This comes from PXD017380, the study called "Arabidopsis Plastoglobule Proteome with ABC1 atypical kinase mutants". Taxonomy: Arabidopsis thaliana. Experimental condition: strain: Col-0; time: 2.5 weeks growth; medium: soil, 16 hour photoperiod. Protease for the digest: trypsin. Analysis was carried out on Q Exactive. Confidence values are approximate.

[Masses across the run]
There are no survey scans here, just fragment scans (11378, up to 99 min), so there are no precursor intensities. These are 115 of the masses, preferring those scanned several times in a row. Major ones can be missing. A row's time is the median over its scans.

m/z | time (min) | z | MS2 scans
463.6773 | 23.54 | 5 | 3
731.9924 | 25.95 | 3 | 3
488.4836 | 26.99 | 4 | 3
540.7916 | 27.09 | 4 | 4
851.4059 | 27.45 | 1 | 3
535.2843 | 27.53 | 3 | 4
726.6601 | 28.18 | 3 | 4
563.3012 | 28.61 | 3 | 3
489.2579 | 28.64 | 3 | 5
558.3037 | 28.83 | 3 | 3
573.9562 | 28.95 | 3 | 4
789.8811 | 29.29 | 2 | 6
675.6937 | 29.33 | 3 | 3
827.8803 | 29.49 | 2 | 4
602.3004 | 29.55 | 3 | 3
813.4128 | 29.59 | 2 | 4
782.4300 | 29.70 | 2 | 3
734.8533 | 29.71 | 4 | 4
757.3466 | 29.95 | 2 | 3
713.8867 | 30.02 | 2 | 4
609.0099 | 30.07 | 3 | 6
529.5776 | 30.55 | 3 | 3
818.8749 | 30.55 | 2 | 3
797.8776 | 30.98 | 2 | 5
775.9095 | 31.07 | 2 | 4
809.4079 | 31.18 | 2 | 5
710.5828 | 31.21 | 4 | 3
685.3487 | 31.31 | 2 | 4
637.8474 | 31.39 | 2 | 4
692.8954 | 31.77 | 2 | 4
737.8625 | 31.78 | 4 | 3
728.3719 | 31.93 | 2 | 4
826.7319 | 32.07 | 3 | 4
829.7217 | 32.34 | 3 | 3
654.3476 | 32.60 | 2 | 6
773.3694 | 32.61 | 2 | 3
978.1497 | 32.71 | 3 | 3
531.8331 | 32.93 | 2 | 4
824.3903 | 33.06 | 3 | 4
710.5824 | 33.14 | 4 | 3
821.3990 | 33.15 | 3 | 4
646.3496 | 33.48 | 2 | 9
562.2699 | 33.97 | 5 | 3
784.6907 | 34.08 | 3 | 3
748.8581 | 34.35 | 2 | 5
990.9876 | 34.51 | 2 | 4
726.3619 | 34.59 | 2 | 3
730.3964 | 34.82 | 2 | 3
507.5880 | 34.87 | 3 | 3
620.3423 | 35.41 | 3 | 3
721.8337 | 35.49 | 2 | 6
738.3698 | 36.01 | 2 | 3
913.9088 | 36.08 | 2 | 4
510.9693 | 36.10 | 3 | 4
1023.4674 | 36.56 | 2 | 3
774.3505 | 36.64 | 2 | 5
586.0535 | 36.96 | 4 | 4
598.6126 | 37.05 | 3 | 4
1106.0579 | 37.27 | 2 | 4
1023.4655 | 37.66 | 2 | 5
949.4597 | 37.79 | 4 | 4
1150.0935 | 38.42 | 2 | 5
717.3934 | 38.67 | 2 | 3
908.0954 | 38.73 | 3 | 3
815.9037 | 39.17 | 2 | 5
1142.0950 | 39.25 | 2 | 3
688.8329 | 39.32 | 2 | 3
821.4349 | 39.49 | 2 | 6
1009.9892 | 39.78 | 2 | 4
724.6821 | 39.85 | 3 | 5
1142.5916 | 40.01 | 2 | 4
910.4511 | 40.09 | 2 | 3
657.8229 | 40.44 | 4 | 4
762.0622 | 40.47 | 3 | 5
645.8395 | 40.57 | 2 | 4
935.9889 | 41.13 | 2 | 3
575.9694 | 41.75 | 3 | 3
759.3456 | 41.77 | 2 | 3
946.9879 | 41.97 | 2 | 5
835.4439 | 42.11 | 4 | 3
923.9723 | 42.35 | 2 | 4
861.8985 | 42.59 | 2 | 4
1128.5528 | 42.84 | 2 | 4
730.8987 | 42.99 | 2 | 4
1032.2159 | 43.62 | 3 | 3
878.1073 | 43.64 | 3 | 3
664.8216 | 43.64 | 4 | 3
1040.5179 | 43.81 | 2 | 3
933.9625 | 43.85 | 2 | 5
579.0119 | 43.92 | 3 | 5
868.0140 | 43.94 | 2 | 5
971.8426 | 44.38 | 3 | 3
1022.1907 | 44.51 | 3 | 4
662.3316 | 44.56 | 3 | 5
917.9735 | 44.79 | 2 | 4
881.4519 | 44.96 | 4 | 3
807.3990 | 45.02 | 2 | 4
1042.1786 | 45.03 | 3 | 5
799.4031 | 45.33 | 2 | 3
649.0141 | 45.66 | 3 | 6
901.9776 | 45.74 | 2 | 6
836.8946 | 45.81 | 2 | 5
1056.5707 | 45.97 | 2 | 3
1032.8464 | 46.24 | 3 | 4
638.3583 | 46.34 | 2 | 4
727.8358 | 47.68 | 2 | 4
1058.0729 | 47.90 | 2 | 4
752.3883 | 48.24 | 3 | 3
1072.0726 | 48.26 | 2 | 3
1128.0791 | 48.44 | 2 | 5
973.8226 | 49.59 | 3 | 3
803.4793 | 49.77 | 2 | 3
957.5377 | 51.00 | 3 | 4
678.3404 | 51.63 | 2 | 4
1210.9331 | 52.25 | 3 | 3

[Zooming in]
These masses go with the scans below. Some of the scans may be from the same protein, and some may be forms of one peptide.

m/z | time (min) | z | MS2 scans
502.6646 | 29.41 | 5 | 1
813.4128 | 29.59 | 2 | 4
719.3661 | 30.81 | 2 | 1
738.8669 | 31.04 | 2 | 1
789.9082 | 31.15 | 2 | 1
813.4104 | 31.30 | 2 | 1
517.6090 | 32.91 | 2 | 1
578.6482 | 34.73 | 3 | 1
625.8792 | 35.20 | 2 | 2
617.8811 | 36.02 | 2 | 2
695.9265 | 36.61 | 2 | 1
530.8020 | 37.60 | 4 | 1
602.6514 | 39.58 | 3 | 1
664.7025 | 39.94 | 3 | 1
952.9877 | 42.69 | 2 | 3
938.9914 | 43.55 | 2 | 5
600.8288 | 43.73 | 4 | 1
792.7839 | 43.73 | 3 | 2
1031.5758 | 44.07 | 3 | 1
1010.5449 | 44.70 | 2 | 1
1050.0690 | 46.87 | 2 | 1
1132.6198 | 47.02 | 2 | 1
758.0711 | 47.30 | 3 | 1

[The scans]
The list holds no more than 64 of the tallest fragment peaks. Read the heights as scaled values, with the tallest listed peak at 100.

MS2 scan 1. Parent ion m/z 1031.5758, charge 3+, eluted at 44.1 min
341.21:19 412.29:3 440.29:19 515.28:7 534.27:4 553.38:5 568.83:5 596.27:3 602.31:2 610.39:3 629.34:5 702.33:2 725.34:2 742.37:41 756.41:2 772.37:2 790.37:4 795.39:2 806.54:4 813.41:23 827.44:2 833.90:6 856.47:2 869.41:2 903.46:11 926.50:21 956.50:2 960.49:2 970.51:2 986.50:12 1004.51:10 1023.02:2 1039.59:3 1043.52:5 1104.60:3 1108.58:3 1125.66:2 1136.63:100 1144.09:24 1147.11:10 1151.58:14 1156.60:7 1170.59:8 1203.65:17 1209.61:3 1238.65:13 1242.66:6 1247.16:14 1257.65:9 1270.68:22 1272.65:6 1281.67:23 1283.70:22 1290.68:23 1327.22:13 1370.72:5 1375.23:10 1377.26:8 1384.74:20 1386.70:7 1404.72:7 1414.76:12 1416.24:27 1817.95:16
Putative peptide: NILVIGPVPGQKYSEITFPILAPDPATNK
Est. probability: 0.90
Peak identities:
742.37	y7
813.41	y8
926.50	y9
1039.59	y10
1136.63	y11
568.83	y11^2
1283.70	y12
1384.74	y13
1144.09	y21^2
1270.68	y24^2
1327.22	y25^2
440.29	b4
553.38	b5
610.39	b6
725.34	y7-NH3
795.39	y8-H2O
596.27	int PDPATN

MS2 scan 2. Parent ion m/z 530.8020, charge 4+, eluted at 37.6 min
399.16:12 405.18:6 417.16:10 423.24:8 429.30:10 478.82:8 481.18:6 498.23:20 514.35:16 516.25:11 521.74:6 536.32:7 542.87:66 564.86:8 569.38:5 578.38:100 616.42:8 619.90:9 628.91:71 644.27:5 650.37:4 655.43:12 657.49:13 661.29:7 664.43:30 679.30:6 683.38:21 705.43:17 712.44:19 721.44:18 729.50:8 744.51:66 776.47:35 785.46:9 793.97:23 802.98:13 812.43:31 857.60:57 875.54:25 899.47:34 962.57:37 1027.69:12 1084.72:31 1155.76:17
Putative peptide: SNNTVYNATAGGIISKILRK
Est. probability: 0.99
Peak identities:
657.49	y5
744.51	y6
857.60	y7
429.30	y7^2
1027.69	y9
514.35	y9^2
1084.72	y10
542.87	y10^2
1155.76	y11
578.38	y11^2
628.91	y12^2
664.43	y13^2
721.44	y14^2
802.98	y15^2
516.25	b5
679.30	b6
569.38	y11-H2O^2
619.90	y12-H2O^2
655.43	y13-H2O^2
712.44	y14-H2O^2
793.97	y15-H2O^2
399.16	b4-H2O
498.23	b5-H2O
661.29	b6-H2O
Probable co-eluting peptide: YSEFLTFR, 2+, precursor 531.77. Ions: y3 423.24, y4 536.32, y6 812.43, y7 899.47

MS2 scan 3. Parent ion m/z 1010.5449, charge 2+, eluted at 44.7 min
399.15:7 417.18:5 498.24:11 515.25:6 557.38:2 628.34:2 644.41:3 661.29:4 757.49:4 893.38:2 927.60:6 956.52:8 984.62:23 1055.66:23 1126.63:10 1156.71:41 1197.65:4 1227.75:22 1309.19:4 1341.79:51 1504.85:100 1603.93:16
Relative to scan 2, the neutral mass is about 100.10 Da lighter. Shifted by that mass: scan 2's y5 to 557.38 (y4 here), y6 to 644.41 (y5 here), y7 to 757.49 (y6 here), y9 to 927.60 (y8 here), y10 to 984.62 (y9 here).
Putative peptide: SNNTVYNATAGGIISK(fo)ILR
Est. probability: 0.85
Alternatives: other (prob. 0.15)
Peak identities:
557.38	y4
644.41	y5
757.49	y6
927.60	y8
984.62	y9
1055.66	y10
1156.71	y11
1227.75	y12
1341.79	y13
1504.85	y14
1603.93	y15
661.29	b6-H2O

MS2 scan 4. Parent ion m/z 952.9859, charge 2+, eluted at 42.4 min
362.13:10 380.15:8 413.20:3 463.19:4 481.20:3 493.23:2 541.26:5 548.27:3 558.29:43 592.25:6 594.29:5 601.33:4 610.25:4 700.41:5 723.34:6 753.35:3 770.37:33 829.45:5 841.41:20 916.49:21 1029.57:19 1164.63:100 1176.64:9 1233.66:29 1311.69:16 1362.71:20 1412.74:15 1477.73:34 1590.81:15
Putative peptide: YSEITFPILAPDPAT(fo)NK
Est. probability: 0.35
Alternatives: other (prob. 0.65)
Peak identities:
558.29	y5
770.37	y7
841.41	y8
1164.63	y11
1311.69	y12
1412.74	y13
380.15	b3
493.23	b4
594.29	b5
541.26	y5-NH3
753.35	y7-NH3
362.13	b3-H2O
723.34	b6-H2O

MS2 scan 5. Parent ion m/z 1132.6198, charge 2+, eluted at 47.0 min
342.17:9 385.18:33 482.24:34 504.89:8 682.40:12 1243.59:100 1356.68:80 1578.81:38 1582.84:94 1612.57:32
Putative peptide: GALNVGAVLILPEGFELAPP(ox)DR
Est. probability: 0.15
Alternatives: GALNVGAVLILPEGFELAP(ox)PDR (prob. 0.15); GALNVGAVLILP(ox)EGFELAPPDR (prob. 0.10); other (prob. 0.60)
The site of the modification is ambiguous.
Peak identities under the best match:
1243.59	y11
1356.68	y12
1582.84	y14
682.40	b8
385.18	y3-H2O
482.24	y4-H2O
342.17	int NVGA

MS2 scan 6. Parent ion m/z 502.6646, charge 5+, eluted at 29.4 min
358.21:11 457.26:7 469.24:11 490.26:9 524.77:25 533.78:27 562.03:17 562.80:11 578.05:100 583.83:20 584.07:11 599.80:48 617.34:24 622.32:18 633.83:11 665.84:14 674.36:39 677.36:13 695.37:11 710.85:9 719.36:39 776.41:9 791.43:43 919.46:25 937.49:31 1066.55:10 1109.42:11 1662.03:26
Putative peptide: ISPEM(ox)KEKIGNLSFQNYRPNK
Est. probability: 0.90
Peak identities:
358.21	y3
677.36	y5
791.43	y6
919.46	y7
1066.55	y8
533.78	y8^2
633.83	y10^2
719.36	y12^2
622.32	b11^2
710.85	y12-NH3^2

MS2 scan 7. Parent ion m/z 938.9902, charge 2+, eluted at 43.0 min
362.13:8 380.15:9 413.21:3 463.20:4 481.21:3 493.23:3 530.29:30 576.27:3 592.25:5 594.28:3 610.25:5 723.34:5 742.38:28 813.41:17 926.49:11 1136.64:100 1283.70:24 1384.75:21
Against scan 1, the neutral mass is about 1215.74 Da lighter. Recurring here: scan 1's y7, y8, y9, y11, y12 and y13.
Putative peptide: YSEITFPILAPDPATNK
Est. probability: 0.99
Peak identities:
530.29	y5
742.38	y7
813.41	y8
926.49	y9
1136.64	y11
1283.70	y12
1384.75	y13
380.15	b3
493.23	b4
594.28	b5
576.27	b5-H2O
723.34	b6-H2O

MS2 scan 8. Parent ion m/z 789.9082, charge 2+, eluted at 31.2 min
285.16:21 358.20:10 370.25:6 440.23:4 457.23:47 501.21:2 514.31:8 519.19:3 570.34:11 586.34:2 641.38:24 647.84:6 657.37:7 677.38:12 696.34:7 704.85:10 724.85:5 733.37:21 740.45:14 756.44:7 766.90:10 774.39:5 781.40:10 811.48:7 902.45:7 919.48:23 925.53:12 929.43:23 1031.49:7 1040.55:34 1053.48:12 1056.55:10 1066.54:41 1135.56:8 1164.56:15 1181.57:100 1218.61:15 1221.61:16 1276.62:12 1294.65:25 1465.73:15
Compared with scan 6, this peptide measures about 930.48 Da lighter. Recurring here: that scan's y5, y7 and y8.
Putative peptide: IGNLS(fo)FQNYRPNK
Est. probability: 0.90
Peak identities:
514.31	y4
677.38	y5
919.48	y7
1066.54	y8
1181.57	y9
1294.65	y10
647.84	y10^2
704.85	y11^2
1465.73	y12
733.37	y12^2
1221.61	b10
774.39	y6-NH3
902.45	y7-NH3
1164.56	y9-NH3
696.34	y11-NH3^2
724.85	y12-NH3^2
781.40	parent-NH3^2

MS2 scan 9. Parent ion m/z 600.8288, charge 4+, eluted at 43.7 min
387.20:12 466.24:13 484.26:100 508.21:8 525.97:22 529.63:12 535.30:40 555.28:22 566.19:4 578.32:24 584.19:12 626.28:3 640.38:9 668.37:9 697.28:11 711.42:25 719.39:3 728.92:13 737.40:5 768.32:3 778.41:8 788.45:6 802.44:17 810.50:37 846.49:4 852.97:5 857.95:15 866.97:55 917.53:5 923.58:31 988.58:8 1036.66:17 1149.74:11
Putative peptide: KGALNVGAVLILPEGFELAPPDR plus an aluminium ion in place of three protons (+23.958 Da), site not determined
Est. probability: 0.90
Peak identities:
387.20	y3
484.26	y4
555.28	y5
668.37	y6
626.28	y11^2
640.38	b7
711.42	b8
810.50	b9
923.58	b10
1036.66	b11
1149.74	b12
728.92	b15^2
802.44	b16^2
866.97	b17^2
466.24	y4-H2O
857.95	b17-H2O^2
584.19	int PE(al)GFE
697.28	int PE(al)GFEL

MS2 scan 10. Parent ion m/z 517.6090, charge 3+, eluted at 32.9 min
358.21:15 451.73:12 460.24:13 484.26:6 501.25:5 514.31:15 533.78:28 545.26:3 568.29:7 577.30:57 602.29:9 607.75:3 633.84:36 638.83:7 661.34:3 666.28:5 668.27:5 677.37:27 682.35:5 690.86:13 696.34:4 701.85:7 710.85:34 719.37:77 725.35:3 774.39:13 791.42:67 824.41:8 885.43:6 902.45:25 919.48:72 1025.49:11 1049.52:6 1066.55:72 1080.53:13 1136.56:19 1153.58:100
Relative to scan 8, the neutral mass is about 28.00 Da lighter. The peaks in common include that scan's y4, y5, y7 and y8. Shifted by that mass, divided by the ion's charge: scan 8's y9 to 1153.58, y10^2 to 633.84, y11^2 to 690.86, y12^2 to 719.37.
Putative peptide: IGNLSFQNYRPNK
Est. probability: 0.99
Peak identities:
358.21	y3
514.31	y4
677.37	y5
791.42	y6
919.48	y7
1066.55	y8
533.78	y8^2
1153.58	y9
577.30	y9^2
633.84	y10^2
690.86	y11^2
719.37	y12^2
774.39	y6-NH3
902.45	y7-NH3
451.73	y7-NH3^2
1049.52	y8-NH3
1136.56	y9-NH3
568.29	y9-H2O^2
682.35	y11-NH3^2
710.85	y12-NH3^2

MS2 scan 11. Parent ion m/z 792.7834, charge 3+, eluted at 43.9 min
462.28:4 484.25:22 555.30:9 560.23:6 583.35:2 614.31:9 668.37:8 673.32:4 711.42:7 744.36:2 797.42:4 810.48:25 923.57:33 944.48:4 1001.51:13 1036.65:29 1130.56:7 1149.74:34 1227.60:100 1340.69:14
Relative to scan 9, this peptide measures about 23.96 Da lighter. The peaks in common include that scan's b8, b9, b10, b11, b12, y4 and y6. Shifted by that mass, divided by the ion's charge: that scan's y11^2 to 614.31.
Putative peptide: KGALNVGAVLILPEGFELAPPDR
Est. probability: 0.99
Peak identities:
484.25	y4
555.30	y5
668.37	y6
797.42	y7
944.48	y8
1001.51	y9
1130.56	y10
1227.60	y11
614.31	y11^2
1340.69	y12
711.42	b8
810.48	b9
923.57	b10
1036.65	b11
1149.74	b12
560.23	int PEGFE
673.32	int PEGFEL

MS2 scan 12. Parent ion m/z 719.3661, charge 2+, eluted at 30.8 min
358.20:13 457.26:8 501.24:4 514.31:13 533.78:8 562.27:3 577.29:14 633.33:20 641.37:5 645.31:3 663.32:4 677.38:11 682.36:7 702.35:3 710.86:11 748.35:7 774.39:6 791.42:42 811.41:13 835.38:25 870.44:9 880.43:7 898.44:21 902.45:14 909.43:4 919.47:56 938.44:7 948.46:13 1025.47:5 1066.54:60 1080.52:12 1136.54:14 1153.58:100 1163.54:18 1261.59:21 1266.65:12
Compared with scan 10, the neutral mass is about 113.09 Da lighter. Recurring here: scan 10's y4, y5, y6, y7, y8, y8^2, y9 and y9^2.
Putative peptide: GNLSFQNYRPNK
Est. probability: 0.99
Peak identities:
514.31	y4
677.38	y5
791.42	y6
919.47	y7
1066.54	y8
533.78	y8^2
1153.58	y9
577.29	y9^2
1266.65	y10
1080.52	b9
774.39	y6-NH3
902.45	y7-NH3
1136.54	y9-NH3
501.24	b5-H2O
710.86	parent-NH3^2
562.27	int QNYR

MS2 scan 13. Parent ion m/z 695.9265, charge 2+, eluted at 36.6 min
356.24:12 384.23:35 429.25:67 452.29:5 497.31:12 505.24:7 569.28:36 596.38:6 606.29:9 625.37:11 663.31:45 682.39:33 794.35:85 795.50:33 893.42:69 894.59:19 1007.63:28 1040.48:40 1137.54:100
Putative peptide: K(fo)NILVIGPVPGQK
Est. probability: 0.85
Alternatives: other (prob. 0.15)
Peak identities:
429.25	y4
625.37	y6
682.39	y7
1007.63	y10
384.23	b3
497.31	b4
596.38	b5
356.24	a3

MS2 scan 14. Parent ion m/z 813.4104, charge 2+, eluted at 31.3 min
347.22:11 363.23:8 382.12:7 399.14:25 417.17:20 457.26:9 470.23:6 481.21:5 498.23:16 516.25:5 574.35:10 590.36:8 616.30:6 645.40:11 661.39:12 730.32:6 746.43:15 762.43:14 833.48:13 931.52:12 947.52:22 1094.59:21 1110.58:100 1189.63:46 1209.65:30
Putative peptide: SNNTVYNATASGIVSK
Est. probability: 0.90
Peak identities:
590.36	y6
661.39	y7
762.43	y8
833.48	y9
947.52	y10
1110.58	y11
1209.65	y12
417.17	b4
516.25	b5
498.23	b5-H2O

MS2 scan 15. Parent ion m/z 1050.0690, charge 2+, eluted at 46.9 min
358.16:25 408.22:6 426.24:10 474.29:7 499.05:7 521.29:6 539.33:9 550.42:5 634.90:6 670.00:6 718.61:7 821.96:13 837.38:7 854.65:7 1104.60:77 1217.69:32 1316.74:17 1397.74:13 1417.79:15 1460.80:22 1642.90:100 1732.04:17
Putative peptide: DIEVPQTVLPDTVFEAVVK
Est. probability: 0.90
Peak identities:
1104.60	y10
1217.69	y11
1316.74	y12
1417.79	y13
1642.90	y15
821.96	y15^2
358.16	b3
426.24	int VPQT

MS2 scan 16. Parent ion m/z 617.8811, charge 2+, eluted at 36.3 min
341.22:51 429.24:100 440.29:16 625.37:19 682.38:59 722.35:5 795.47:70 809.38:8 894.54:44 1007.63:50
Relative to scan 13, this peptide measures about 156.09 Da lighter. The peaks in common include scan 13's y4, y6, y7 and y10. Shifted by that mass: that scan's b4 to 341.22 (b3 here), b5 to 440.29 (b4 here).
Putative peptide: NILVIGPVPGQK
Est. probability: 0.99
Peak identities:
429.24	y4
625.37	y6
682.38	y7
795.47	y8
894.54	y9
1007.63	y10
341.22	b3
440.29	b4

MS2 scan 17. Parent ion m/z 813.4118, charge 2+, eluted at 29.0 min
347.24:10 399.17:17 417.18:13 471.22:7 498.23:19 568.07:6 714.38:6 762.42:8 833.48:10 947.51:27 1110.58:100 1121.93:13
The same precursor as scan 14, but 2 min earlier. Shared peaks include scan 14's b4, y8, y9, y10 and y11.
Putative peptide: SNNTVYNATASGIVSK
Est. probability: 0.90
Peak identities:
762.42	y8
833.48	y9
947.51	y10
1110.58	y11
417.18	b4
399.17	b4-H2O
498.23	b5-H2O

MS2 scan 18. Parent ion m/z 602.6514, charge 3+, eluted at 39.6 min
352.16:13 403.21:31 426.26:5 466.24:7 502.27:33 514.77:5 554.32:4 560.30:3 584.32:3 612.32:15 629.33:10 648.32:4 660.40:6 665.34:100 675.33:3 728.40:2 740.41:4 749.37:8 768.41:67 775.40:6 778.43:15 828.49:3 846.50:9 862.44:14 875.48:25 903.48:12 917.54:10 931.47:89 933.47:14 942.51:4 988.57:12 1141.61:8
Putative peptide: DVHFLK(fo)YPIYVGGNR
Est. probability: 0.90
Peak identities:
403.21	y4
502.27	y5
665.34	y6
778.43	y7
875.48	y8
352.16	b3
612.32	b5
768.41	b6
931.47	b7
466.24	b7^2
514.77	b8^2
1141.61	b9
648.32	y6-NH3
584.32	a5
740.41	a6
903.48	parent^2

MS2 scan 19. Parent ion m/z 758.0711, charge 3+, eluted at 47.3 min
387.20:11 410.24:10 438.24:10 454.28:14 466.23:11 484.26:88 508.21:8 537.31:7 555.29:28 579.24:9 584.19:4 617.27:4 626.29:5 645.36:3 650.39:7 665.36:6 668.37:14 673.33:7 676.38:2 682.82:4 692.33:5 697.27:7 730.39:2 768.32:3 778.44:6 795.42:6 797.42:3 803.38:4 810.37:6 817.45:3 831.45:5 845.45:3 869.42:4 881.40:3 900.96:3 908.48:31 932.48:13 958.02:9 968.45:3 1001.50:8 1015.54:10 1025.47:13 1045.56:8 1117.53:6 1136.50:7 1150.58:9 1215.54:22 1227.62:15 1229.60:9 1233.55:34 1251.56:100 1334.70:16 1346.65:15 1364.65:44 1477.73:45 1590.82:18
Relative to scan 9, this peptide measures about 128.09 Da lighter. The peaks in common include that scan's y3, y4, y5, y6 and y11^2.
Putative peptide: GALNVGAVLILPEGFELAPPDR plus an aluminium ion in place of three protons (+23.958 Da), site not determined
Est. probability: 0.90
Peak identities:
387.20	y3
484.26	y4
555.29	y5
668.37	y6
968.45	y8
1025.47	y9
1251.56	y11
626.29	y11^2
1364.65	y12
682.82	y12^2
1477.73	y13
1590.82	y14
845.45	y15^2
1136.50	y10-H2O
1233.55	y11-H2O
617.27	y11-H2O^2
1346.65	y12-H2O
900.96	y17-NH3^2
438.24	b5-NH3
665.36	b8-NH3
778.44	b9-NH3
584.19	int PEGFE(al)
697.27	int PEGFE(al)L

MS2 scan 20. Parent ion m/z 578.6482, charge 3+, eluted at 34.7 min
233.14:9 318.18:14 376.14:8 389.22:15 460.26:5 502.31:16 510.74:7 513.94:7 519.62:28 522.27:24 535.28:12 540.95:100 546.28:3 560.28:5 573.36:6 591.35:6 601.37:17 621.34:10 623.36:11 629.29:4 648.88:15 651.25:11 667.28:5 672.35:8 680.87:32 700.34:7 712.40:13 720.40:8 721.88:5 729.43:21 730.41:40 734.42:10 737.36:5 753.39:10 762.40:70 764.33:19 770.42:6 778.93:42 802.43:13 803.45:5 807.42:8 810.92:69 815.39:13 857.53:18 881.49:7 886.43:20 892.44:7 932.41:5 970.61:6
Putative peptide: IPYDM(ox)QLKQVLANGK
Est. probability: 0.99
Peak identities:
389.22	y4
601.37	y6
729.43	y7
857.53	y8
970.61	y9
623.36	y11^2
680.87	y12^2
762.40	y13^2
810.92	y14^2
540.95	y14^3
764.33	b6
712.40	y7-NH3
591.35	y11-CH4SO^2
672.35	y12-NH3^2
753.39	y13-H2O^2
778.93	y14-CH4SO^2
802.43	y14-NH3^2
700.34	b6-CH4SO
651.25	int PYDM(ox)Q

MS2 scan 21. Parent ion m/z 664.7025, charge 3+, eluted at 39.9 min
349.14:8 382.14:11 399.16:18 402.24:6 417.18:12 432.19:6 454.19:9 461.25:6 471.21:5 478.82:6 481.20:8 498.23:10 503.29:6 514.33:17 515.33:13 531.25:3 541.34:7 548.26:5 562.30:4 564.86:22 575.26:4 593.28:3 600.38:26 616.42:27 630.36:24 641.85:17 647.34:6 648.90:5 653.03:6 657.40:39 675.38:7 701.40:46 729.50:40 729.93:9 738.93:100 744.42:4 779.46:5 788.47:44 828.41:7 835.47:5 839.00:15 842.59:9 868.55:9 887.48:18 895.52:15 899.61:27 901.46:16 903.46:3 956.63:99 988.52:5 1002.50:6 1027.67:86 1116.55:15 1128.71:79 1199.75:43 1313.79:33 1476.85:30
Relative to scan 3, the neutral mass is about 27.99 Da lighter. Shifted by that mass: scan 3's y5 to 616.42, y6 to 729.50, y8 to 899.61, y9 to 956.63, y10 to 1027.67.
Putative peptide: SNNTVYNATAGGIISKILR
Est. probability: 0.99
Peak identities:
616.42	y5
729.50	y6
842.59	y7
899.61	y8
956.63	y9
478.82	y9^2
1027.67	y10
514.33	y10^2
1128.71	y11
564.86	y11^2
1199.75	y12
600.38	y12^2
1313.79	y13
657.40	y13^2
1476.85	y14
738.93	y14^2
788.47	y15^2
839.00	y16^2
417.18	b4
729.93	y14-H2O^2
779.46	y15-H2O^2
399.16	b4-H2O
498.23	b5-H2O

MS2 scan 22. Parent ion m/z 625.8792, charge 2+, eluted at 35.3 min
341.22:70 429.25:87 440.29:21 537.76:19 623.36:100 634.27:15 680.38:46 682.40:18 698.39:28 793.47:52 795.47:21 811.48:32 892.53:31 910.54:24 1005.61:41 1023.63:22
Putative peptide: NILVIGP(ox)VPGQK
Est. probability: 0.30
Alternatives: NILVIGPVP(ox)GQK (prob. 0.05); other (prob. 0.65)
The site of the modification is ambiguous.
Peak identities under the best match:
429.25	y4
698.39	y7
811.48	y8
910.54	y9
1023.63	y10
341.22	b3
440.29	b4

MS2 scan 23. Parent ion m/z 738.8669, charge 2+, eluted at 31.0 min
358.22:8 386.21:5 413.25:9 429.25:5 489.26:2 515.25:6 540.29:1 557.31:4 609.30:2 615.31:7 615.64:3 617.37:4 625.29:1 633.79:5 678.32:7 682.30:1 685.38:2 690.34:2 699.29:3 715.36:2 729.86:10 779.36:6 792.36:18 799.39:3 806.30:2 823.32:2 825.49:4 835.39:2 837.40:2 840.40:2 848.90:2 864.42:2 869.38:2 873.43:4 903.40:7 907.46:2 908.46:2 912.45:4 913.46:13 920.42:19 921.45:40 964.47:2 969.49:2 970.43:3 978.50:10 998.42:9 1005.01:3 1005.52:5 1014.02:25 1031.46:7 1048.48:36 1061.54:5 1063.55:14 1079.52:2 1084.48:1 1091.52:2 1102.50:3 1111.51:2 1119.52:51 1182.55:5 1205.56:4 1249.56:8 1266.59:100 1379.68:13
Putative peptide: PIFAQQNYENPR
Est. probability: 0.99
Peak identities:
386.21	y3
515.25	y4
678.32	y5
792.36	y6
920.42	y7
1048.48	y8
1119.52	y9
1266.59	y10
633.79	y10^2
1379.68	y11
690.34	y11^2
429.25	b4
557.31	b5
685.38	b6
1091.52	b9
1205.56	b10
903.40	y7-NH3
1031.46	y8-NH3
1102.50	y9-NH3
1249.56	y10-NH3
625.29	y10-NH3^2
540.29	b5-NH3
729.86	parent-H2O^2

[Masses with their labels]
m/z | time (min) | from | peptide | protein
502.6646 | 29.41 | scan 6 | ISPEM(ox)KEKIGNLSFQNYRPNK | petA
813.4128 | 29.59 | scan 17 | SNNTVYNATASGIVSK | a variant or close relative of petA
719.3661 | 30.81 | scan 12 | GNLSFQNYRPNK | petA
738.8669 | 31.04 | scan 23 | PIFAQQNYENPR | petA
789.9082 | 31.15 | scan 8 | IGNLS(fo)FQNYRPNK | petA
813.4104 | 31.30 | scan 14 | SNNTVYNATASGIVSK | a variant or close relative of petA
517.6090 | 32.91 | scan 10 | IGNLSFQNYRPNK | petA
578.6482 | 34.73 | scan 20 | IPYDM(ox)QLKQVLANGK | petA
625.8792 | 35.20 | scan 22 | NILVIGP(ox)VPGQK (only a guess) | petA, if the peptide is right
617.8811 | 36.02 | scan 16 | NILVIGPVPGQK | petA
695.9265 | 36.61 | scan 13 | K(fo)NILVIGPVPGQK | petA
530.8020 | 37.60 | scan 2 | SNNTVYNATAGGIISKILRK | petA
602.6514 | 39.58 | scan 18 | DVHFLK(fo)YPIYVGGNR | petA
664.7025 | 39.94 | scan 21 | SNNTVYNATAGGIISKILR | petA
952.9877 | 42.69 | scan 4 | YSEITFPILAPDPAT(fo)NK (only a guess) | petA, if the peptide is right
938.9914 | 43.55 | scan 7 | YSEITFPILAPDPATNK | petA
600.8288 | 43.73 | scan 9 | KGALNVGAVLILPEGFELAPPDR, carrying an aluminium ion in place of three protons (+23.958 Da) at an undetermined site | petA
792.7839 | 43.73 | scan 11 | KGALNVGAVLILPEGFELAPPDR | petA
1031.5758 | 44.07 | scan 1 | NILVIGPVPGQKYSEITFPILAPDPATNK | petA
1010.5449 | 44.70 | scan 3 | SNNTVYNATAGGIISK(fo)ILR | petA
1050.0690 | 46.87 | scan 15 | DIEVPQTVLPDTVFEAVVK | petA
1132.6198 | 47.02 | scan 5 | GALNVGAVLILPEGFELAPP(ox)DR (only a guess) | petA, if the peptide is right
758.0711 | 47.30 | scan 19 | GALNVGAVLILPEGFELAPPDR with an aluminium ion in place of three protons (+23.958 Da); the site is not settled | petA

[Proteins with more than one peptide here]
- Scans 1, 2, 3, 6, 7, 8, 9, 10, 11, 12, 13, 14, 15, 16, 17, 18, 19, 20, 21 and 23: 16 peptides of Cytochrome f (petA, P56771) or of its close relatives. Scans 4, 5 and 22 may belong here too.